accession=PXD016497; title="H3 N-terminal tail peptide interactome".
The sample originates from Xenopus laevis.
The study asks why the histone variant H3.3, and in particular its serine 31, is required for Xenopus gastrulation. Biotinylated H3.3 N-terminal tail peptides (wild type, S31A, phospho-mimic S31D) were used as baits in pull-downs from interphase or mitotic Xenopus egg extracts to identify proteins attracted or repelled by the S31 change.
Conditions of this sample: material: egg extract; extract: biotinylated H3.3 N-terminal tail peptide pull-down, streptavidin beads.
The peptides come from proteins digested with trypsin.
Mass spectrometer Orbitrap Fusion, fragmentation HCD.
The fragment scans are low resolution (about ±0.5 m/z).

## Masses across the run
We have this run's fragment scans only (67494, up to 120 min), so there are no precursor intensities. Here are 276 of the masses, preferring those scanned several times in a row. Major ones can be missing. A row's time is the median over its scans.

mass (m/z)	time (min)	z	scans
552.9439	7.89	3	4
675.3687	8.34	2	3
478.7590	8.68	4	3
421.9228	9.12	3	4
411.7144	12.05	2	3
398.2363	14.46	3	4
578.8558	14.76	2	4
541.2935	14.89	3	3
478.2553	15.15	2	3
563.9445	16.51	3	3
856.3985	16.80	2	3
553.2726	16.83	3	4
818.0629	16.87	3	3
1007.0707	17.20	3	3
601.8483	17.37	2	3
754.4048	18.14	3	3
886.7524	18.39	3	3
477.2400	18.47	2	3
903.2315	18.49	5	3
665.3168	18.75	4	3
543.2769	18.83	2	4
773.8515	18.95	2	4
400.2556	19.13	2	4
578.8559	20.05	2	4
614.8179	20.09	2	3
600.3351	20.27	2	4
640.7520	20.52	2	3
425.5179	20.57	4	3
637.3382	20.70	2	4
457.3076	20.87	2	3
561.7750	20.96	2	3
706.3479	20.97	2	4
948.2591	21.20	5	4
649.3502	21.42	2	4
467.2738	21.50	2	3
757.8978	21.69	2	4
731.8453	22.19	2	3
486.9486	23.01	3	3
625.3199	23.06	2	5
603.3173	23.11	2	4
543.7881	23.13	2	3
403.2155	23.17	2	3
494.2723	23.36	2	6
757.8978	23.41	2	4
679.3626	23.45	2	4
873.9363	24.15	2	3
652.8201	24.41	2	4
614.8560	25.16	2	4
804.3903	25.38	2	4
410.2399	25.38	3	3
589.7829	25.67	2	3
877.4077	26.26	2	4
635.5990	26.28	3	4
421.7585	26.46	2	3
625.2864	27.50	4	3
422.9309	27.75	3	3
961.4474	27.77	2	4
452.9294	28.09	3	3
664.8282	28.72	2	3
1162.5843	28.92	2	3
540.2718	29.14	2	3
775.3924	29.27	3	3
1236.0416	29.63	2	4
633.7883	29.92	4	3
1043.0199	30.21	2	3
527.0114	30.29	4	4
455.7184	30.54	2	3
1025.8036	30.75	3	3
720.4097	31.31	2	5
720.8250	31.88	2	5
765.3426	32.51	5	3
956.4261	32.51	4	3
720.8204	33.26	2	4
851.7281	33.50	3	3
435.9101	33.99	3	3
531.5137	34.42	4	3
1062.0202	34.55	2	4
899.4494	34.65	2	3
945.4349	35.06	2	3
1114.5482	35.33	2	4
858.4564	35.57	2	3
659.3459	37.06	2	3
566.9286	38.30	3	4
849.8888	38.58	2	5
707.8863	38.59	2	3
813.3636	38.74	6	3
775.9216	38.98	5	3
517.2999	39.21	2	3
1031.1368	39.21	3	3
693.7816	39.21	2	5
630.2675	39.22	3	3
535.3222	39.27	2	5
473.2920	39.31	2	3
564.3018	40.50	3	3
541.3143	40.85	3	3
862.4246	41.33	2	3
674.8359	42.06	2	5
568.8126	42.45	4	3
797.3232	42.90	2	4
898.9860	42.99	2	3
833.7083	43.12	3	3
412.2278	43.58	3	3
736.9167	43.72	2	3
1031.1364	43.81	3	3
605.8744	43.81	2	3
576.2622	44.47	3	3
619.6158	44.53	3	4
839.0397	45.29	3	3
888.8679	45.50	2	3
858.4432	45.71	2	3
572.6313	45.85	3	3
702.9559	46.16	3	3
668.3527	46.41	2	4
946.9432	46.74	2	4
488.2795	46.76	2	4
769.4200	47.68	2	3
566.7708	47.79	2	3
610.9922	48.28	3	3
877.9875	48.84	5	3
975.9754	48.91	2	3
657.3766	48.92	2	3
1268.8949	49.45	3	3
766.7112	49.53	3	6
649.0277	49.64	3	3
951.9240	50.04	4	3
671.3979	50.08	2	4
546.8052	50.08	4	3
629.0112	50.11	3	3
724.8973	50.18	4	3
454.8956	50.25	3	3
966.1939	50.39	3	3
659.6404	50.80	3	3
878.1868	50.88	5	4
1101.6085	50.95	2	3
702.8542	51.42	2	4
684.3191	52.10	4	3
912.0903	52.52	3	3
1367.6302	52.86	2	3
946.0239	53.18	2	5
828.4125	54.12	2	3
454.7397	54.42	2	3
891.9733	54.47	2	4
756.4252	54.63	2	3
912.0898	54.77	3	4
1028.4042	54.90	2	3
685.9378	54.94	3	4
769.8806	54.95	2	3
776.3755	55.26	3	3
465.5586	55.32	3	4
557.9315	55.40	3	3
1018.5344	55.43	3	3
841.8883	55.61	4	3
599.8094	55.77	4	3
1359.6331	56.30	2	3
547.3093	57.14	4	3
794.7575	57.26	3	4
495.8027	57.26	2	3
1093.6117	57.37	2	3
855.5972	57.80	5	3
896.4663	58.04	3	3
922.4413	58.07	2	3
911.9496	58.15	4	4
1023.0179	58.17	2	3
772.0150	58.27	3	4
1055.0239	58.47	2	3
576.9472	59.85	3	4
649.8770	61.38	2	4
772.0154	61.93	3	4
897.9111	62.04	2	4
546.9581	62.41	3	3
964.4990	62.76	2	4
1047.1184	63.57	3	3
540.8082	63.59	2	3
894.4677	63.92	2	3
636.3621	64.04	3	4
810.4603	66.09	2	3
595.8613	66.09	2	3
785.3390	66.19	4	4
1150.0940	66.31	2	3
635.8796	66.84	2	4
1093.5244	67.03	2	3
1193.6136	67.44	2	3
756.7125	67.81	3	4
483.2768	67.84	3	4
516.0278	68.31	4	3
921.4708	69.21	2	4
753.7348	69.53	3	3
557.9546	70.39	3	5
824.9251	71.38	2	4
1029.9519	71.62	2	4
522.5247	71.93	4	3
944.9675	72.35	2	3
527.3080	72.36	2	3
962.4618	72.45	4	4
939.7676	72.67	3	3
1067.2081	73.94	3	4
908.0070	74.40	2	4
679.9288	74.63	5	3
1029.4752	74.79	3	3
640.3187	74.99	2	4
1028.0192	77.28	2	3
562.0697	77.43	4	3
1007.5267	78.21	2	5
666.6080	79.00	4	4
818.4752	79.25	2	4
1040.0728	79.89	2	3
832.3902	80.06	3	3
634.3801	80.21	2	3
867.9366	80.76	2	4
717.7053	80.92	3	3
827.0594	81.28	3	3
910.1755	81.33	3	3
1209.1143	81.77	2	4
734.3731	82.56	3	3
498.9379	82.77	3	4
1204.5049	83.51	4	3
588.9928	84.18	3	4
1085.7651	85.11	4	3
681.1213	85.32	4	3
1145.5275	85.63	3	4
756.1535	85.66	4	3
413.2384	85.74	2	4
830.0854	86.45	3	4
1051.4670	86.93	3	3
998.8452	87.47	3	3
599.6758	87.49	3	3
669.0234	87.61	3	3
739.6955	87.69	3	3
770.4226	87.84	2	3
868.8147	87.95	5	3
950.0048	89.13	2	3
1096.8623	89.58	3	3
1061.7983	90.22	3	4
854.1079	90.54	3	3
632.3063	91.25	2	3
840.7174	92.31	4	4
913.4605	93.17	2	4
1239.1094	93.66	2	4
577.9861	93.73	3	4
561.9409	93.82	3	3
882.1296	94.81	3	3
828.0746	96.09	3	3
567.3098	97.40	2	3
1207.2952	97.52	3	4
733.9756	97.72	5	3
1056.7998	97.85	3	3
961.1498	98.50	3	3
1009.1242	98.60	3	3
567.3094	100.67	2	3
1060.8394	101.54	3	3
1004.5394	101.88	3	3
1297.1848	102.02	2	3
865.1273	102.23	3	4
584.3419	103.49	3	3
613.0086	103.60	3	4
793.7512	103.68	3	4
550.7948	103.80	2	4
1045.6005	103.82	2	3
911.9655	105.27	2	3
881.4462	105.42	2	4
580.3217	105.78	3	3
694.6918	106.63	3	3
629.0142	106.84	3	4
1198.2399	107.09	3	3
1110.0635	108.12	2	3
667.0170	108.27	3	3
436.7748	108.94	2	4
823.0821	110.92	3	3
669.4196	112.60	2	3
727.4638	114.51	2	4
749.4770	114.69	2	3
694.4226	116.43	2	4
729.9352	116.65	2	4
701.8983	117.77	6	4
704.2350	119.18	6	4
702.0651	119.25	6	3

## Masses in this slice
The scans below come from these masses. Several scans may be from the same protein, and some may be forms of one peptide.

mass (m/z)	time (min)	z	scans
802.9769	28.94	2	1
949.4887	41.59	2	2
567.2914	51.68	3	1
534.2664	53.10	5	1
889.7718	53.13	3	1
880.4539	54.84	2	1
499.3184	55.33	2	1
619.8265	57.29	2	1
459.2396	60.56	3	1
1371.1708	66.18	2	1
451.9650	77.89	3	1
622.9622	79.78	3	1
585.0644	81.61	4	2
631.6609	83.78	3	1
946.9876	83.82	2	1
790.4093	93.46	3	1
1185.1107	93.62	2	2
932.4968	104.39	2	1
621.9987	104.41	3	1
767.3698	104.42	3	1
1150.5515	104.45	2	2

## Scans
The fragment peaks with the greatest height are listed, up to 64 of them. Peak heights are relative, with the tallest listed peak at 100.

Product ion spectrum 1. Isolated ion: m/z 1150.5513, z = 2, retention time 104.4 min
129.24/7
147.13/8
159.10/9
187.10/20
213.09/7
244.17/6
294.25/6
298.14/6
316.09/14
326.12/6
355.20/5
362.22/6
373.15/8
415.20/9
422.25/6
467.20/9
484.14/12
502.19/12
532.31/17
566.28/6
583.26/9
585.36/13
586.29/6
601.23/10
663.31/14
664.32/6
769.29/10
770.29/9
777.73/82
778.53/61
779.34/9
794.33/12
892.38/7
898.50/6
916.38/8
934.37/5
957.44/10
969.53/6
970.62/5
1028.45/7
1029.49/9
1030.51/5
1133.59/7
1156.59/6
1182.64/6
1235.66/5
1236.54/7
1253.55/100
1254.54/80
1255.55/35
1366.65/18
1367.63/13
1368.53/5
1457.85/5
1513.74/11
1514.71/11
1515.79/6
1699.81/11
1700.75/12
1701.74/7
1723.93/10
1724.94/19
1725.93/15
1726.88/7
Fragment annotation: y12 1253.55, y12 iso1 1254.54, b2 187.10, y13 1366.65, y5 532.31, y6 663.31, y13 iso1 1367.63, y16 iso1 1700.75, b5 502.19, y7 794.33, b5-18 484.14, y14 iso1 1514.71, y16 1699.81, y14 1513.74, b8-18 769.29, b6 601.23, y8 957.44, b6-18 583.26, a2 159.10, b10-18 1029.49, b4 373.15, b9-18 916.38, y1 147.13, y9 1028.45, y12-17 1236.54, b3 244.17, y11 1156.59, y3 362.22, y6 iso1 664.32, b9 934.37, b4-18 355.20, b10-18 iso1 1030.51, y12-18 1235.66
Interpretation: SVGEEVGEFLPGAAYMMGLNTK (confidence 99%)
From: Vitellogenin B1 (vtg b1, Q7SZF6)

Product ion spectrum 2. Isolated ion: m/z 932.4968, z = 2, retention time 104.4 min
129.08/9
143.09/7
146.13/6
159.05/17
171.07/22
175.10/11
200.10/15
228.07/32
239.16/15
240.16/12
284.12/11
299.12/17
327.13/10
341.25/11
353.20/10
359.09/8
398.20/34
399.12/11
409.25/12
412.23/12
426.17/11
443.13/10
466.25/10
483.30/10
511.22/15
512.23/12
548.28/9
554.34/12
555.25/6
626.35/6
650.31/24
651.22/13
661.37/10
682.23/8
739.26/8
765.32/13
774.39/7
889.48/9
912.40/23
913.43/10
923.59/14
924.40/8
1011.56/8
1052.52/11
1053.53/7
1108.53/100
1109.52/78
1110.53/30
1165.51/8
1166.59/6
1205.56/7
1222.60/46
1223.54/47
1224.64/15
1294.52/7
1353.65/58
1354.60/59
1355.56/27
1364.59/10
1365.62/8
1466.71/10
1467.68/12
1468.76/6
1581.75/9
Fragment annotation: y9 1108.53, y9 iso1 1109.52, y11 iso1 1354.60, y11 1353.65, y10 1222.60, b4 398.20, y5 650.31, y7 912.40, b2 171.07, b5 511.22, p-18^2+ 923.59, y6 765.32, y5 iso1 651.22, y3 409.25, b4 iso1 399.12, y1 175.10, b3 284.12, a5 483.30, y7 iso1 913.43, y12 1466.71, y8 1011.56, b7-17 739.26, a2 143.09, y10-17 1205.56
Interpretation: VALNIMNPVFDQLSFR (confidence 99%)
From: Vitellogenin B1 (vtg b1, Q7SZF6)

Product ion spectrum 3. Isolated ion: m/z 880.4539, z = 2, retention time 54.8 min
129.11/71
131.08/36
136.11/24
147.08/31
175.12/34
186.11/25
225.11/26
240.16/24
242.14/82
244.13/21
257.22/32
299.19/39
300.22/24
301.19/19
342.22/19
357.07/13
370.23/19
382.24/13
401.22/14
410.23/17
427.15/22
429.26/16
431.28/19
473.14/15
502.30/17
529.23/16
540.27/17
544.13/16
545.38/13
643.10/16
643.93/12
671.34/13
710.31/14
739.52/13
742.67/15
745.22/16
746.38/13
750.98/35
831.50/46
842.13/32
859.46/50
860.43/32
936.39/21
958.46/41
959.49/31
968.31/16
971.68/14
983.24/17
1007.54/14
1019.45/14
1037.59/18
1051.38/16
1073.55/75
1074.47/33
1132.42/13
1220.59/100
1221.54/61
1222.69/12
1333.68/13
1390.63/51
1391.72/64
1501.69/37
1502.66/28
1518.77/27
Fragment annotation: y11 1220.59, b2 242.14, y10 1073.55, y1-18 129.11, y11 iso1 1221.54, y13 1390.63, y8 859.46, y9 958.46, y3-18 299.19, y14-17 1501.69, y10 iso1 1074.47, y8 iso1 860.43, y9 iso1 959.49, y1 147.08, y14-17 iso1 1502.66, y14 1518.77, b2-17 225.11, b4 427.15, y4 431.28, a3 342.22, b3 370.23, b5 540.27, b4-17 410.23, y5 502.30, y12 1333.68
Interpretation: IQQGLFDVNNEANGIK (confidence 99%)
From: a variant or close relative of Ras-related protein Rab-2A (XELAEV_18033744mg, A0A974CKX1)

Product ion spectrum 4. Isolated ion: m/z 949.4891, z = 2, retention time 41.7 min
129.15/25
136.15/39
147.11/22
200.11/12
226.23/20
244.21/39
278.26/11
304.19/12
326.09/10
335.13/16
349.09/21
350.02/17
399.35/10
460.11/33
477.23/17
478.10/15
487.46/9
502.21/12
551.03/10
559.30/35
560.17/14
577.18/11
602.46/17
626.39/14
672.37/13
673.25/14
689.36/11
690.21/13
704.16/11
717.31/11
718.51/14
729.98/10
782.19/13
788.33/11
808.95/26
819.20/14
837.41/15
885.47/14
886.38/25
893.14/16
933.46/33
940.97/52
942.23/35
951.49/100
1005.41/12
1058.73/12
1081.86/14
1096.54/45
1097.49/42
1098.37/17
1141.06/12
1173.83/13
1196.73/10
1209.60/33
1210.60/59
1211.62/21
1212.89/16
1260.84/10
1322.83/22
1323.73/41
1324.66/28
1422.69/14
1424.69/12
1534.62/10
Fragment annotation: p-18^2+ 940.97, y9 1096.54, immonium Y 136.15, y2 244.21, b5-17 559.30, y8 933.46, b4-17 460.11, y10 1209.60, y1-18 129.15, y1 147.11, y11 1322.83, b3 349.09, y2-18 226.23, y5 602.46, b4 477.23, b5-17 iso1 560.17, y15^2+ 885.47, b6-17 672.37, y6 717.31, b6 689.36
Interpretation: QGYQVILYTDDTTRPK (confidence 99%)
From: Vitellogenin B1 (vtg b1, Q7SZF6)

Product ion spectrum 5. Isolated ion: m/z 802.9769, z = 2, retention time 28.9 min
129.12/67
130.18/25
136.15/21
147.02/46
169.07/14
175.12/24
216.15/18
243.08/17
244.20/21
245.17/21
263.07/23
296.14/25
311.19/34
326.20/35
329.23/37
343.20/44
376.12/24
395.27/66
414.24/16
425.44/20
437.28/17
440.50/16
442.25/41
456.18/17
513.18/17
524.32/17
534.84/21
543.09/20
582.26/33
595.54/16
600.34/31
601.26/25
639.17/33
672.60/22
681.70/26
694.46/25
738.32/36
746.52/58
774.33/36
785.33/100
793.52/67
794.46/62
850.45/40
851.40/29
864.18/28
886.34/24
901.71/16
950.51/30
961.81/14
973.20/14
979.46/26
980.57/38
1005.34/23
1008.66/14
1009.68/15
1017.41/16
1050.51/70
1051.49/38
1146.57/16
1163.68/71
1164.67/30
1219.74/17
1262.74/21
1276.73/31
Fragment annotation: y10 1163.68, y9 1050.51, y1-18 129.12, y13^2+ 746.52, y1 147.02, y3 343.20, b4 442.25, y7 850.45, y9 iso1 1051.49, b3 329.23, b7-17 738.32, y3-17 326.20, b3-18 311.19, y11^2+ 639.17, y11 1276.73, y5 600.34, y10 iso1 1164.67, y8 979.46, b11 1262.74, a4 414.24
Interpretation: LSQILAEHLTRPVK (confidence 99%)
From: Vitellogenin B1 (vtg b1, Q7SZF6)

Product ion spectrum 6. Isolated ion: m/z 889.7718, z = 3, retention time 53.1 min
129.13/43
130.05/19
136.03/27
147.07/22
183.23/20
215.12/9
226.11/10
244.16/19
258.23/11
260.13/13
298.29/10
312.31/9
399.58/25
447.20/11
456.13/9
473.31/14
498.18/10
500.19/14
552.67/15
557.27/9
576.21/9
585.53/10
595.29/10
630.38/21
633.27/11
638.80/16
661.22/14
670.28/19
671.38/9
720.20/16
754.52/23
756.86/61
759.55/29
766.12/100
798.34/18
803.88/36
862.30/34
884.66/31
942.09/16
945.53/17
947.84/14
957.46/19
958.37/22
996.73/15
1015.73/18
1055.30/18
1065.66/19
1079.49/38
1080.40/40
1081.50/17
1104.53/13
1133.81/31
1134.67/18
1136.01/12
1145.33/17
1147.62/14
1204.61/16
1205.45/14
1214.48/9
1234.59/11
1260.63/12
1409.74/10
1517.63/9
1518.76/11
Fragment annotation: b18^3+ 766.12, a1 129.13, b17^2+ 1079.49, y13^2+ 862.30, b12^2+ 759.55, immonium Y 136.03, b7^2+ 399.58, y6 754.52, y1 147.07, b10^2+ 630.38, b15^2+ 957.46, b7 798.34, b8 945.53, b19^2+ 1204.61, b17^3+ 720.20, b15^3+ 638.80, b6 661.22, b8^2+ 473.31, y2 260.13, b5 498.18, b12 1517.63
Interpretation: RGGLNYHFWQEEHQMPFHLLK (confidence 99%)
From: Vitellogenin B1 (vtg b1, Q7SZF6)

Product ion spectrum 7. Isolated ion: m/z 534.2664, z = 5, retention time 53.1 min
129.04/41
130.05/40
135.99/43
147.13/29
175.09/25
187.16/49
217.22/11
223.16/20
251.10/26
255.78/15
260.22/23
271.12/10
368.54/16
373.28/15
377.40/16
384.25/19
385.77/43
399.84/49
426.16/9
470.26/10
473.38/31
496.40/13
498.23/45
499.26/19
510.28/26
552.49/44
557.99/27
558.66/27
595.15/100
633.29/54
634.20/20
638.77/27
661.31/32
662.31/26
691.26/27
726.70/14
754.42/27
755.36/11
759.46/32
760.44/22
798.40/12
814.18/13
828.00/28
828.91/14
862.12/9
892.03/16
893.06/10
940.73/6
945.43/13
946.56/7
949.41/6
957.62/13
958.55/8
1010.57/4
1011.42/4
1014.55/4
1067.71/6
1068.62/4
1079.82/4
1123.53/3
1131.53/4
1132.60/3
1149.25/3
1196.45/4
The same neutral mass as scan 6, at another charge and at about the same time. Shared peaks include that scan's b8^2+, b12^2+, b15^2+, b15^3+, y1, y2, y6 and y13^2+.
Fragment annotation: b14^3+ 595.15, y3^2+ 187.16, b7^2+ 399.84, b5 498.23, b13^3+ 552.49, immonium Y 135.99, a1 or y1-18 129.04, b12^2+ 759.46, b6 661.31, b8^2+ 473.38, y1 147.13, b13^2+ 828.00, b15^3+ 638.77, y6 754.42, y4 510.28, y2 260.22, b4 384.25, b5 iso1 499.26, b14^2+ 892.03, y3 373.28, y4^2+ 255.78, b8 945.43, b15^2+ 957.62, b7 798.40, y6 iso1 755.36, a5 or y11^3+ 470.26, b3 271.12, y13^2+ 862.12, b8 iso1 946.56, b9 1131.53
Interpretation: RGGLNYHFWQEEHQMPFHLLK (confidence 99%)
From: Vitellogenin B1 (vtg b1, Q7SZF6)

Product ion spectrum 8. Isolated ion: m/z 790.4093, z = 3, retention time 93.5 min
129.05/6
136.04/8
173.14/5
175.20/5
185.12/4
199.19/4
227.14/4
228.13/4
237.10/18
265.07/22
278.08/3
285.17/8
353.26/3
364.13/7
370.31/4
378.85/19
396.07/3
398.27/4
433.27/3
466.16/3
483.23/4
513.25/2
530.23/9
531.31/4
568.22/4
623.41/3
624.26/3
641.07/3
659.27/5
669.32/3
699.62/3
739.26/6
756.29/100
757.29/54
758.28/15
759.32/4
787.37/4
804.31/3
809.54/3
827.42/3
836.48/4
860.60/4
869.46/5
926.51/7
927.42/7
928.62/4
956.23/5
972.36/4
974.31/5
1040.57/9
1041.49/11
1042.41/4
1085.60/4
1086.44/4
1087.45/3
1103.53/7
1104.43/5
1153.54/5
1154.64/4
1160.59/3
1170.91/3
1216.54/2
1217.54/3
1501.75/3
Fragment annotation: y7 756.29, y7 iso1 757.29, b2 265.07, y7^2+ 378.85, a2 237.10, y5 530.23, y10 1040.57, immonium Y 136.04, b3 364.13, y9 926.51, b9 1103.53, y8 869.46, y11 1153.54, b9 iso1 1104.43, y1 175.20, y6 659.27, b9-17 1086.44, y11 iso1 1154.64, y4-18 398.27, b8-18 972.36, y5 iso1 531.31, b6-17 787.37, b9-17 iso1 1087.45, b6 804.31, b10 1216.54, y5-17 513.25
Interpretation: TYVYNYEGIILNGIPENGLAR (confidence 99%)
From: Vitellogenin B1 (vtg b1, Q7SZF6)

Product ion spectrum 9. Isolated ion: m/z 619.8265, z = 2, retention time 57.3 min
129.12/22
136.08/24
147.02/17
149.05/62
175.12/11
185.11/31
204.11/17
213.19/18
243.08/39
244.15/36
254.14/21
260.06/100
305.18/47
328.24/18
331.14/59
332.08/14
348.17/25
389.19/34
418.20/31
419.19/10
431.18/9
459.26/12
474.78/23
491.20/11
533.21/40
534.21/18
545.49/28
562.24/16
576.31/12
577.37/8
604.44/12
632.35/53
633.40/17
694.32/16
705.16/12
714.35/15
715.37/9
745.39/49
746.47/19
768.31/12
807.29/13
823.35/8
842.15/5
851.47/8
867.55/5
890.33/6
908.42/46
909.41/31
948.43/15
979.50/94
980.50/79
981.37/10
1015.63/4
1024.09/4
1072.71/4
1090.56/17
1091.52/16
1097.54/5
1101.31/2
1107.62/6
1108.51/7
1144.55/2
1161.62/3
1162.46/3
Fragment annotation: b2 260.06, y9 979.50, b3 331.14, y6 632.35, y7 745.39, y3 305.18, y8 908.42, y5 533.21, b2-17 243.08, y8 iso1 909.41, y4 418.20, immonium Y 136.08, y1-18 129.12, y7 iso1 746.47, y5 iso1 534.21, y6 iso1 633.40, y2 204.11, y10-17 1090.56, y1 147.02, y4 iso1 419.19, y10 1107.62, y8-18 890.33
Interpretation: MQAYLVDITGK (confidence 99%)
From: Vitellogenin B1 (vtg b1, Q7SZF6)

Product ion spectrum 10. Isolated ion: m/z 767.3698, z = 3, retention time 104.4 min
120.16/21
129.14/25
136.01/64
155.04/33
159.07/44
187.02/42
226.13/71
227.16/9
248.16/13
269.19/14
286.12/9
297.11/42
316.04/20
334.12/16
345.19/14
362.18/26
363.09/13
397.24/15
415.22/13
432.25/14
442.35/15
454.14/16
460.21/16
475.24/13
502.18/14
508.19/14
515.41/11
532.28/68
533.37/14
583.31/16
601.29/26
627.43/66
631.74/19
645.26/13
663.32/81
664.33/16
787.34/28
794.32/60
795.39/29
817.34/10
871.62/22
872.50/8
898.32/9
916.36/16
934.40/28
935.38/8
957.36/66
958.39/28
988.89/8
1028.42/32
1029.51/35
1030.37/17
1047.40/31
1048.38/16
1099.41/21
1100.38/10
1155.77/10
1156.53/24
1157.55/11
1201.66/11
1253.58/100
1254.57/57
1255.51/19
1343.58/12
The same neutral mass as scan 1, at another charge and at about the same time. Recurring here: that scan's y3, y5, y6, y7, y8, y9, y11 and y12.
Fragment annotation: y12 1253.58, y6 663.32, b3-18 226.13, y5 532.28, y8 957.36, y12^2+ 627.43, immonium Y 136.01, y7 794.32, y12 iso1 1254.57, a2 159.07, b2 187.02, y9 1028.42, b10 1047.40, y7 iso1 795.39, b9 934.40, y8 iso1 958.39, b8 787.34, b6 601.29, y3 362.18, y1-18 129.14, y11 1156.53, y10 1099.41, immonium F 120.16, b9-18 916.36, y6 iso1 664.33, b6-18 583.31, b10 iso1 1048.38, y5 iso1 533.37, b5 502.18, y3-17 or a4 345.19, y6-18 645.26, y4 475.24, y2 248.16, b14 1343.58, b12 1201.66, y11 iso1 1157.55, y10 iso1 1100.38, b9 iso1 935.38
Interpretation: SVGEEVGEFLPGAAYMMGLNTK (confidence 99%)
From: Vitellogenin B1 (vtg b1, Q7SZF6)

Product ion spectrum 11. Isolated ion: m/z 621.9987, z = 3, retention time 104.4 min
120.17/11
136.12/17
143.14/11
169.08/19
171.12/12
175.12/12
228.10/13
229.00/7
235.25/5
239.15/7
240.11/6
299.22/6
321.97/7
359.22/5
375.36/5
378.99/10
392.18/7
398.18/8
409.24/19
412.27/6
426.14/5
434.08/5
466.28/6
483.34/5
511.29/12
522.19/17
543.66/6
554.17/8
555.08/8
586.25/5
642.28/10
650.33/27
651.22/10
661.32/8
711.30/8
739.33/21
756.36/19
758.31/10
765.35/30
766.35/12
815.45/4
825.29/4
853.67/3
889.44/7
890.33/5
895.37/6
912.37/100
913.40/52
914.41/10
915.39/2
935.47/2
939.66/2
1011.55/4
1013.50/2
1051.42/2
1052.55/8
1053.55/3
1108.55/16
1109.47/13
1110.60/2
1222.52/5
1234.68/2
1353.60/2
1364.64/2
The same neutral mass as scan 2, in a different charge state and at about the same time. Shared peaks include that scan's y3, y5, y6, y7, y8, y9, y10 and y11.
Fragment annotation: y7 912.37, y7 iso1 913.40, y6 765.35, y5 650.33, b7-17 739.33, b7 756.36, y3 409.24, y4 522.19, y9 1108.55, y9 iso1 1109.47, b2 171.12, b5 511.29, y6 iso1 766.35, y1 175.12, immonium F 120.17, a2 143.14, y5 iso1 651.22, b6 642.28, y9^2+ 555.08, b4 398.18, y3-17 392.18, y7-17 895.37, y10 1222.52, a5 483.34, y8 1011.55, b9-17 935.47, y11 1353.60
Interpretation: VALNIMNPVFDQLSFR (confidence 99%)
From: Vitellogenin B1 (vtg b1, Q7SZF6)

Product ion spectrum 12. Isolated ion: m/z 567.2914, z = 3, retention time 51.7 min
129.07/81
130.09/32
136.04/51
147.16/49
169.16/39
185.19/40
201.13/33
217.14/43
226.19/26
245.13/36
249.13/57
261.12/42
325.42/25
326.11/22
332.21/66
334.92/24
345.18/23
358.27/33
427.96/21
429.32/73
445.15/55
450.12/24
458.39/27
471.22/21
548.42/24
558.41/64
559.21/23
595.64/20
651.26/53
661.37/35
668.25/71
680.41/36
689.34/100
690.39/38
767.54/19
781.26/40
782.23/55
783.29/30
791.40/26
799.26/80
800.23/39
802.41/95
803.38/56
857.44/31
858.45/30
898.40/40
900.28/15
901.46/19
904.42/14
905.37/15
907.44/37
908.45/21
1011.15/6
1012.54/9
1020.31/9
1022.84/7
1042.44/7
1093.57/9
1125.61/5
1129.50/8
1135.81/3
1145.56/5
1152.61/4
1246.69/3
Fragment annotation: y6 689.34, y7 802.41, y1-18 129.07, b7 799.26, b6 668.25, y3 332.21, y5 558.41, y7 iso1 803.38, y4 445.15, b6-17 651.26, y1 147.16, y2 261.12, b8 898.40, b7 iso1 800.23, y6 iso1 690.39, b6^2+ 334.92, b4-17 or b8^2+ 450.12, y6^2+ 345.18, y8 901.46, y10-17 1129.50
Interpretation: QHSNSNMVIMLIANK (confidence 99%)
From: Ras-related protein Rab-2A (XELAEV_18033744mg, A0A974CKX1)

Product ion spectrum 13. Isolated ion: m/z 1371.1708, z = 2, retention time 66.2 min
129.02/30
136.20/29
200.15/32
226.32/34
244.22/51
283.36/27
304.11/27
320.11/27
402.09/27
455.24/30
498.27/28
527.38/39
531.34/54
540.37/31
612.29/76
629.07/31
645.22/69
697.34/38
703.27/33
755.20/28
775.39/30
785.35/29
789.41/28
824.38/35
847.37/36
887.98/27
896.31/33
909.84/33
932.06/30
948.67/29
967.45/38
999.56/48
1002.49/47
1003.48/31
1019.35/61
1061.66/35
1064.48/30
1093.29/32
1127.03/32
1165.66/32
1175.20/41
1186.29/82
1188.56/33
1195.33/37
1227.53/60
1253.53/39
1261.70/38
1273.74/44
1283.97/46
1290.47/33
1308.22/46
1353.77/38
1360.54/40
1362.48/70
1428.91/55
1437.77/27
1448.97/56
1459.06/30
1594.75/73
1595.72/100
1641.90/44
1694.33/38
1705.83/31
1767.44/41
Fragment annotation: b6-17 612.29, y15 1594.75, p-18^2+ 1362.48, y6 645.22, b9 1019.35, b11-17 1227.53, y5 531.34, b9-17 1002.49, y12 1353.77, y10 1061.66, b2 200.15, b9-17 iso1 1003.48, b6 629.07, b7-17 775.39, y1-18 129.02, immonium Y 136.20, b5-18 498.27, b4 402.09
Interpretation: QATTNLYQVQPGSEYTDLSNPSSLK (confidence 90%)
From: G protein-coupled receptor kinase interacting ArfGAP 2 L homeolog isoform X1 (git2.L, A0A8J1M3E2)

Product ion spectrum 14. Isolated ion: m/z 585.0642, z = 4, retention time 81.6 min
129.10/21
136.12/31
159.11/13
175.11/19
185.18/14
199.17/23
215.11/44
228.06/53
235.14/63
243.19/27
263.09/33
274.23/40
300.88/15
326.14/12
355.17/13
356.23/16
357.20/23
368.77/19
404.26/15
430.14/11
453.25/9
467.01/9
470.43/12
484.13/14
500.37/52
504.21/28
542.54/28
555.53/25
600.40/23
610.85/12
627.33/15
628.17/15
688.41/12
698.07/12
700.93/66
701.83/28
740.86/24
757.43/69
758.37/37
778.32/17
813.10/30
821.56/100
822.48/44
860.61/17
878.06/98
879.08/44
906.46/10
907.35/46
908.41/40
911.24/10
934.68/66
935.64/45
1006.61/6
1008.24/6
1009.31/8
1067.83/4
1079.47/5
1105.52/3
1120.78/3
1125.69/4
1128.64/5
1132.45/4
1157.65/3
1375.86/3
Fragment annotation: y13^2+ 821.56, y14^2+ 878.06, y12^2+ 757.43, y11^2+ 700.93, y15^2+ 934.68, b2 228.06, y4 500.37, y2 274.23, y8^2+ 504.21, b3 357.20, y6^2+ 368.77, y1 175.11, y10^2+ 627.33, b4 470.43, b4-17 453.25, b9-17 1067.83, y9-17 1105.52
Interpretation: VQEILLQLFMDRDVHPEVR (confidence 99%)
From: Vitellogenin B1 (vtg b1, Q7SZF6)

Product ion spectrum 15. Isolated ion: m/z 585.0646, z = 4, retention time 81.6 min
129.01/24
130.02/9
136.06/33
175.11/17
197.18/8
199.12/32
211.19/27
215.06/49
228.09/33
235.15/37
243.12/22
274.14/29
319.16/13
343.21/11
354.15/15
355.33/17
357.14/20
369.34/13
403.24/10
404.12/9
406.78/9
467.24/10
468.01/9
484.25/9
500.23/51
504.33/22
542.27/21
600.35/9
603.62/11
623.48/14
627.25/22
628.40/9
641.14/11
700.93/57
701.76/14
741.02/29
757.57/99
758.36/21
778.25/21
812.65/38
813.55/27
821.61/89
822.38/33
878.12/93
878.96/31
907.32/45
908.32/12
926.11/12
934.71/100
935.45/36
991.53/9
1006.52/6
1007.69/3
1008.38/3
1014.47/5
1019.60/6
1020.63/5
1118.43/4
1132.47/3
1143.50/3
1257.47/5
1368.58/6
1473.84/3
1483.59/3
Same precursor as scan 14 and at about the same time. Shared peaks include that scan's y4, y8^2+, y10^2+, y11^2+, y12^2+, y13^2+, y14^2+ and y15^2+.
Fragment annotation: y15^2+ 934.71, y12^2+ 757.57, y14^2+ 878.12, y13^2+ 821.61, y11^2+ 700.93, y4 500.23, b2 228.09, y2 274.14, b2-17 211.19, y8^2+ 504.33, y10^2+ 627.25, b3 357.14, y1 175.11, y15^3+ 623.48, y5^2+ 319.16, y3 403.24, y16^2+ 991.53
Interpretation: VQEILLQLFMDRDVHPEVR (confidence 99%)
From: Vitellogenin B1 (vtg b1, Q7SZF6)

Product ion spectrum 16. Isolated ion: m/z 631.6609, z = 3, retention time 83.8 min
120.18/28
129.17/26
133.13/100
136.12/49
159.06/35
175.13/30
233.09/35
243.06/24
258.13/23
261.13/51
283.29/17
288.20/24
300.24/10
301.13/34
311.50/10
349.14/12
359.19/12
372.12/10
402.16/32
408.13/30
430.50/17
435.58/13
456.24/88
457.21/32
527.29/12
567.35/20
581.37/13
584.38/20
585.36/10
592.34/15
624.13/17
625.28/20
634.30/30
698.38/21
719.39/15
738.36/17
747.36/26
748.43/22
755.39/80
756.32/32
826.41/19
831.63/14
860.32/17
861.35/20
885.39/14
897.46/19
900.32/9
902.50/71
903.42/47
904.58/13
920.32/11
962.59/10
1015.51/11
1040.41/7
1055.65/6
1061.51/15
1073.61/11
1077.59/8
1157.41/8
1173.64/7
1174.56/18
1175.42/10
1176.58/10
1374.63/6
Fragment annotation: y4 456.24, y7 755.39, y8 902.50, b2 261.13, y8 iso1 903.42, a2 233.09, y4 iso1 457.21, y7 iso1 756.32, y1 175.13, b3 408.13, immonium F 120.18, y2 288.20, b2-18 243.06, y6 698.38, y5-17 567.35, b8-17 861.35, y5 584.38, y7-17 738.36, b16^2+ or b8-18 860.32, b13^2+ 719.39, b5 592.34, y3 359.19, y9 1015.51, y5 iso1 585.36, y11 1173.64, y10-17 1055.65
Interpretation: MEFIAQTGIFGNQPALR (confidence 99%)
From: Vitellogenin B1 (vtg b1, Q7SZF6)

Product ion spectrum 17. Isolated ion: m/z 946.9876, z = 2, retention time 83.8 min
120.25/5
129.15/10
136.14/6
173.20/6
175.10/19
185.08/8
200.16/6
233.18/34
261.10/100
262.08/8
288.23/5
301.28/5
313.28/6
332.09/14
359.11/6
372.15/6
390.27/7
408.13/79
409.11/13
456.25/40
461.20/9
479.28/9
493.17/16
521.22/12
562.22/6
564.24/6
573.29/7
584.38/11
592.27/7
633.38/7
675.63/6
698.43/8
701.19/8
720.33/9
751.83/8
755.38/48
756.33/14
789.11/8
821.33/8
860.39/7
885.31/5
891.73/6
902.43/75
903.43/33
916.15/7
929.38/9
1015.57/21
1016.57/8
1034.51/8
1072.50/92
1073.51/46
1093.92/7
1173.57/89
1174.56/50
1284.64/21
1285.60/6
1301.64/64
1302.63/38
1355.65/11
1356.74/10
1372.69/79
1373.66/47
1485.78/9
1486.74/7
The same neutral mass as scan 16, at another charge and at about the same time. The peaks in common include that scan's y3, y4, y5, y6, y7, y8, y9 and y11.
Fragment annotation: b2 261.10, y10 1072.50, y11 1173.57, y13 1372.69, b3 408.13, y8 902.43, y12 1301.64, y11 iso1 1174.56, y7 755.38, y13 iso1 1373.66, y10 iso1 1073.51, y4 456.25, y12 iso1 1302.63, a2 233.18, y8 iso1 903.43, y12-17 1284.64, y9 1015.57, y1 175.10, a4 493.17, y7 iso1 756.33, b3 iso1 409.11, b4 521.22, y5 584.38, y13-17 1355.65, y13-17 iso1 1356.74, y14 1485.78, b6 720.33, y6 698.43, y9 iso1 1016.57, b7 821.33, y14 iso1 1486.74, b8-18 860.39, b5 592.27, y12-17 iso1 1285.60, a5 564.24, y3 359.11, y2 288.23
Interpretation: MEFIAQTGIFGNQPALR (confidence 99%)
From: Vitellogenin B1 (vtg b1, Q7SZF6)

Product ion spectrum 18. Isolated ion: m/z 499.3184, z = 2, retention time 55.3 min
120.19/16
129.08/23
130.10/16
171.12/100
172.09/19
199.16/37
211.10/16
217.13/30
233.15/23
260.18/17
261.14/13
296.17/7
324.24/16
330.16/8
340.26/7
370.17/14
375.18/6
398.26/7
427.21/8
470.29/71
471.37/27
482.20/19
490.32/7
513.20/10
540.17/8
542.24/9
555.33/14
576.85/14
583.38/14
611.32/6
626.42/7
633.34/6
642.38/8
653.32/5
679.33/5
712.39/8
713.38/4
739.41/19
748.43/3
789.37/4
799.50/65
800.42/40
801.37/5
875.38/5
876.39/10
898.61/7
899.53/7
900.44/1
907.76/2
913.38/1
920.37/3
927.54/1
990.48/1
Fragment annotation: a2 171.12, y4 470.29, y7 799.50, y7 iso1 800.42, b2 199.16, y4 iso1 471.37, y1-18 129.08, y2 260.18, y5 583.38, y6 712.39, y8 898.61, p-18^2+ 490.32, y6 iso1 713.38
Interpretation: VVSEIPLLK (confidence 99%)
From: Ubiquitin-fold modifier-conjugating enzyme 1 (XELAEV_18042902mg, A0A974H6T0)

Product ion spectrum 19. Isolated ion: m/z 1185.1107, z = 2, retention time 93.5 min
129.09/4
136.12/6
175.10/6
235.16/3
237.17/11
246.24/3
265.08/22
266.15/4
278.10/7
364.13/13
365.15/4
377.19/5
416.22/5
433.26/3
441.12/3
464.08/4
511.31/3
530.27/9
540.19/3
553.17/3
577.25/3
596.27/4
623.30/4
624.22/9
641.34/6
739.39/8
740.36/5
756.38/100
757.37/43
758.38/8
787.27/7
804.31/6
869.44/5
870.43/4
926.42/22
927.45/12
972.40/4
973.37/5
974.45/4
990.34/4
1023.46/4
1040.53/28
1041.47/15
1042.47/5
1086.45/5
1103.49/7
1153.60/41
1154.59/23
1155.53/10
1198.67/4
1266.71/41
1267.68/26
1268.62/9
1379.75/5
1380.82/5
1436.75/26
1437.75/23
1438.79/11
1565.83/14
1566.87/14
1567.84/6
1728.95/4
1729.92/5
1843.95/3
The same neutral mass as scan 8, at another charge and at about the same time. Shared peaks include scan 8's b9, y1, y5, y7, y8, y9, y10 and y11.
Fragment annotation: y7 756.38, y7 iso1 757.37, y12 1266.71, y11 1153.60, y10 1040.53, y14 1436.75, y12 iso1 1267.68, y14 iso1 1437.75, y11 iso1 1154.59, y9 926.42, b2 265.08, y10 iso1 1041.47, y15 1565.83, y15 iso1 1566.87, b3 364.13, y9 iso1 927.45, a2 237.17, b5-17 624.22, y5 530.27, y7-17 739.39, b6-17 787.27, b9 1103.49, immonium Y 136.12, y1 175.10, b6 804.31, b8-17 973.37, y8 869.44, b9-17 1086.45, y16 iso1 1729.92, y13 1379.75, y7-17 iso1 740.36, y4 416.22, b8 990.34, b8-18 972.40, b5-18 623.30, y16 1728.95, y10-17 1023.46, b10-18 1198.67, b8-17 iso1 974.45, b3 iso1 365.15, y8 iso1 870.43, y2 246.24, y11^2+ 577.25
Interpretation: TYVYNYEGIILNGIPENGLAR (confidence 99%)
From: Vitellogenin B1 (vtg b1, Q7SZF6)

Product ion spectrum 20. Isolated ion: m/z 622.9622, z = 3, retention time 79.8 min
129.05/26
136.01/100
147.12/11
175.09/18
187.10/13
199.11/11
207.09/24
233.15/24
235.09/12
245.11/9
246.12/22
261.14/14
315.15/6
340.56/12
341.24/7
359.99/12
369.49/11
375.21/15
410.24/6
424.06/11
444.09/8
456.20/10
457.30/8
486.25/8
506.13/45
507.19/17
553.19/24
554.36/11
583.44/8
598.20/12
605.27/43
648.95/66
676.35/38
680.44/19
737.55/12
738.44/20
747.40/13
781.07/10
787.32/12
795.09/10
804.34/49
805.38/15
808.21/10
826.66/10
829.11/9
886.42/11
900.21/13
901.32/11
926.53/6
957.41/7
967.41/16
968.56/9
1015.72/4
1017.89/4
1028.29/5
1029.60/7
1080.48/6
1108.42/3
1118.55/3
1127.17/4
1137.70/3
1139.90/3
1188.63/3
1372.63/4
Fragment annotation: immonium Y 136.01, y8 804.34, y4 506.13, y5 605.27, y6 676.35, a2 207.09, y2 246.12, y1 175.09, y4 iso1 507.19, y9 967.41, y8 iso1 805.38, y3 375.21, y7 747.40, b2 235.09, b6 787.32, y9 iso1 968.56, b3-17 315.15, y10 1080.48, y12 1372.63
Interpretation: YAPYYELYGAAVMEAR (confidence 99%)
From: Vitellogenin B1 (vtg b1, Q7SZF6)

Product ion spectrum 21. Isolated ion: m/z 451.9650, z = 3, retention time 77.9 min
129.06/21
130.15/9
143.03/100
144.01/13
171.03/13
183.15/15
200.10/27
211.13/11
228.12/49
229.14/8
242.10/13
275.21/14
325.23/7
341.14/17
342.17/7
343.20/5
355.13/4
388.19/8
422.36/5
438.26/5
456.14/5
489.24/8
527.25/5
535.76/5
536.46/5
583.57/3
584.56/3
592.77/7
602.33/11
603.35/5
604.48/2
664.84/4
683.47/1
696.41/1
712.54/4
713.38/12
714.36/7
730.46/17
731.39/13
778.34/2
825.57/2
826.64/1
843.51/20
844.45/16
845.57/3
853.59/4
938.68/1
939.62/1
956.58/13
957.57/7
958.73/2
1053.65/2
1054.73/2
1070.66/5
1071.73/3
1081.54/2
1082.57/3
Fragment annotation: a2 143.03, y1-18 129.06, y7 843.51, y6 730.46, y2 275.21, b2 171.03, y8 956.58, y6-17 713.38, y5 602.33, y3 388.19, y4 489.24, y8 iso1 957.57, y6-17 iso1 714.36, y9^2+ 535.76, y5 iso1 603.35, y7^2+ 422.36, y9 1070.66, y9 iso1 1071.73, y9-17 1053.65, y7-18 825.57, y9-17 iso1 1054.73, y7-18 iso1 826.64
Interpretation: GILNLLQLTIKK (confidence 99%)
From: Vitellogenin B1 (vtg b1, Q7SZF6)

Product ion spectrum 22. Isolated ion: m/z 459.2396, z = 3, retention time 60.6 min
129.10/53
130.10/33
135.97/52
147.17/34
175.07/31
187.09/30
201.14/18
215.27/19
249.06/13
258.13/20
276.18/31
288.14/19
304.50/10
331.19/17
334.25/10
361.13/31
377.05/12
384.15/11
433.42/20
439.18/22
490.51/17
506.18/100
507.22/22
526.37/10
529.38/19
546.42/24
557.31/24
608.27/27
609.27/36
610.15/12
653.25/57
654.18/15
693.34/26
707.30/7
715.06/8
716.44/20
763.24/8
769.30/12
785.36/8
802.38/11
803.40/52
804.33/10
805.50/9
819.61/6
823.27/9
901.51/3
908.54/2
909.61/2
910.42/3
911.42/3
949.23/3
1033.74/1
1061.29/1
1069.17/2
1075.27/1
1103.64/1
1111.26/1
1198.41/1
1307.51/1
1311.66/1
Fragment annotation: no ion series assigned
Interpretation: no reliable match

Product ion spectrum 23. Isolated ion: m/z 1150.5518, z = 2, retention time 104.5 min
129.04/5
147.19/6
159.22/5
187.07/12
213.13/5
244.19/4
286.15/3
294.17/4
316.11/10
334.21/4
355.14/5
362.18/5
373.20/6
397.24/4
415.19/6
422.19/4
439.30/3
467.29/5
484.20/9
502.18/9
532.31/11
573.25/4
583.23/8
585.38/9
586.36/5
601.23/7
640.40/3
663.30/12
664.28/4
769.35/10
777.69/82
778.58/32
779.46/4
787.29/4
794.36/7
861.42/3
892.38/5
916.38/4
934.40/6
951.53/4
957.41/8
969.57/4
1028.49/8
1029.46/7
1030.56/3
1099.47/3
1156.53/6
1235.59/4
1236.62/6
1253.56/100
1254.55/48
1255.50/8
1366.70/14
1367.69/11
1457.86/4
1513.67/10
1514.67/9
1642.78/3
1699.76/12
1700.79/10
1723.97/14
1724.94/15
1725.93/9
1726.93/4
The same precursor as scan 1 and at about the same time. Recurring here: that scan's y7, y8, y9, y11, y12, y13, y14 and y16.
Fragment annotation: y12 1253.56, y12 iso1 1254.55, y13 1366.70, y16 1699.76, y6 663.30, b2 187.07, y5 532.31, y13 iso1 1367.69, y14 1513.67, y16 iso1 1700.79, b8-18 769.35, b5-18 484.20, b5 502.18, y14 iso1 1514.67, y9 1028.49, y8 957.41, b6-18 583.23, b6 601.23, y7 794.36, y1 147.19, y12-17 1236.62, b4 373.20, b9 934.40, y11 1156.53, y3 362.18, b4-18 355.14, a2 159.22, y1-18 129.04, y6 iso1 664.28, a6 573.25, b8 787.29, b3 244.19, b9-18 916.38, y12-18 1235.59, b7-18 640.40, y15 1642.78, y10 1099.47
Interpretation: SVGEEVGEFLPGAAYMMGLNTK (confidence 99%)
From: Vitellogenin B1 (vtg b1, Q7SZF6)

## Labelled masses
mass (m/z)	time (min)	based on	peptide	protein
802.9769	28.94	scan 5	LSQILAEHLTRPVK	vtg b1
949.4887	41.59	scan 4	QGYQVILYTDDTTRPK	vtg b1
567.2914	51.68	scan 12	QHSNSNMVIMLIANK	Ras-related protein Rab-2A (A0A974CKX1)
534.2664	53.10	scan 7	RGGLNYHFWQEEHQMPFHLLK	vtg b1
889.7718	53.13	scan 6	RGGLNYHFWQEEHQMPFHLLK	vtg b1
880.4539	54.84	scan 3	IQQGLFDVNNEANGIK	a variant or close relative of Ras-related protein Rab-2A (A0A974CKX1)
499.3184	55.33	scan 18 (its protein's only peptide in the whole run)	VVSEIPLLK	Ubiquitin-fold modifier-conjugating enzyme 1 (A0A974H6T0) (rests on one peptide)
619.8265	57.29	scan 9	MQAYLVDITGK	vtg b1
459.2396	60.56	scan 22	unassigned	-
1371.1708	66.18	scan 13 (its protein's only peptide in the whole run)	QATTNLYQVQPGSEYTDLSNPSSLK	git2.L (rests on one peptide)
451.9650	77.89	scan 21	GILNLLQLTIKK	vtg b1
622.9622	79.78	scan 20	YAPYYELYGAAVMEAR	vtg b1
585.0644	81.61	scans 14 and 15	VQEILLQLFMDRDVHPEVR	vtg b1
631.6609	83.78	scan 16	MEFIAQTGIFGNQPALR	vtg b1
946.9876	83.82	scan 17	MEFIAQTGIFGNQPALR	vtg b1
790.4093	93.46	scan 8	TYVYNYEGIILNGIPENGLAR	vtg b1
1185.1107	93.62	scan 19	TYVYNYEGIILNGIPENGLAR	vtg b1
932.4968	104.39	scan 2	VALNIMNPVFDQLSFR	vtg b1
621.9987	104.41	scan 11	VALNIMNPVFDQLSFR	vtg b1
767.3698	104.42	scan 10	SVGEEVGEFLPGAAYMMGLNTK	vtg b1
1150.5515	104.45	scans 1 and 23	SVGEEVGEFLPGAAYMMGLNTK	vtg b1

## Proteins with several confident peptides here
- Scans 1, 2, 4, 5, 6, 7, 8, 9, 10, 11, 14, 15, 16, 17, 19, 20, 21 and 23: 11 peptides of Vitellogenin B1 (vtg b1, Q7SZF6). These scans cover residues 29-49, 95-108, 135-146, 244-259, 282-302, 533-551, 613-628, 1362-1388, 1420-1436 and 1450-1471 of its 1817 residues.
- Scans 3 and 12: 2 peptides of Ras-related protein Rab-2A (XELAEV_18033744mg, A0A974CKX1) or of its close relatives.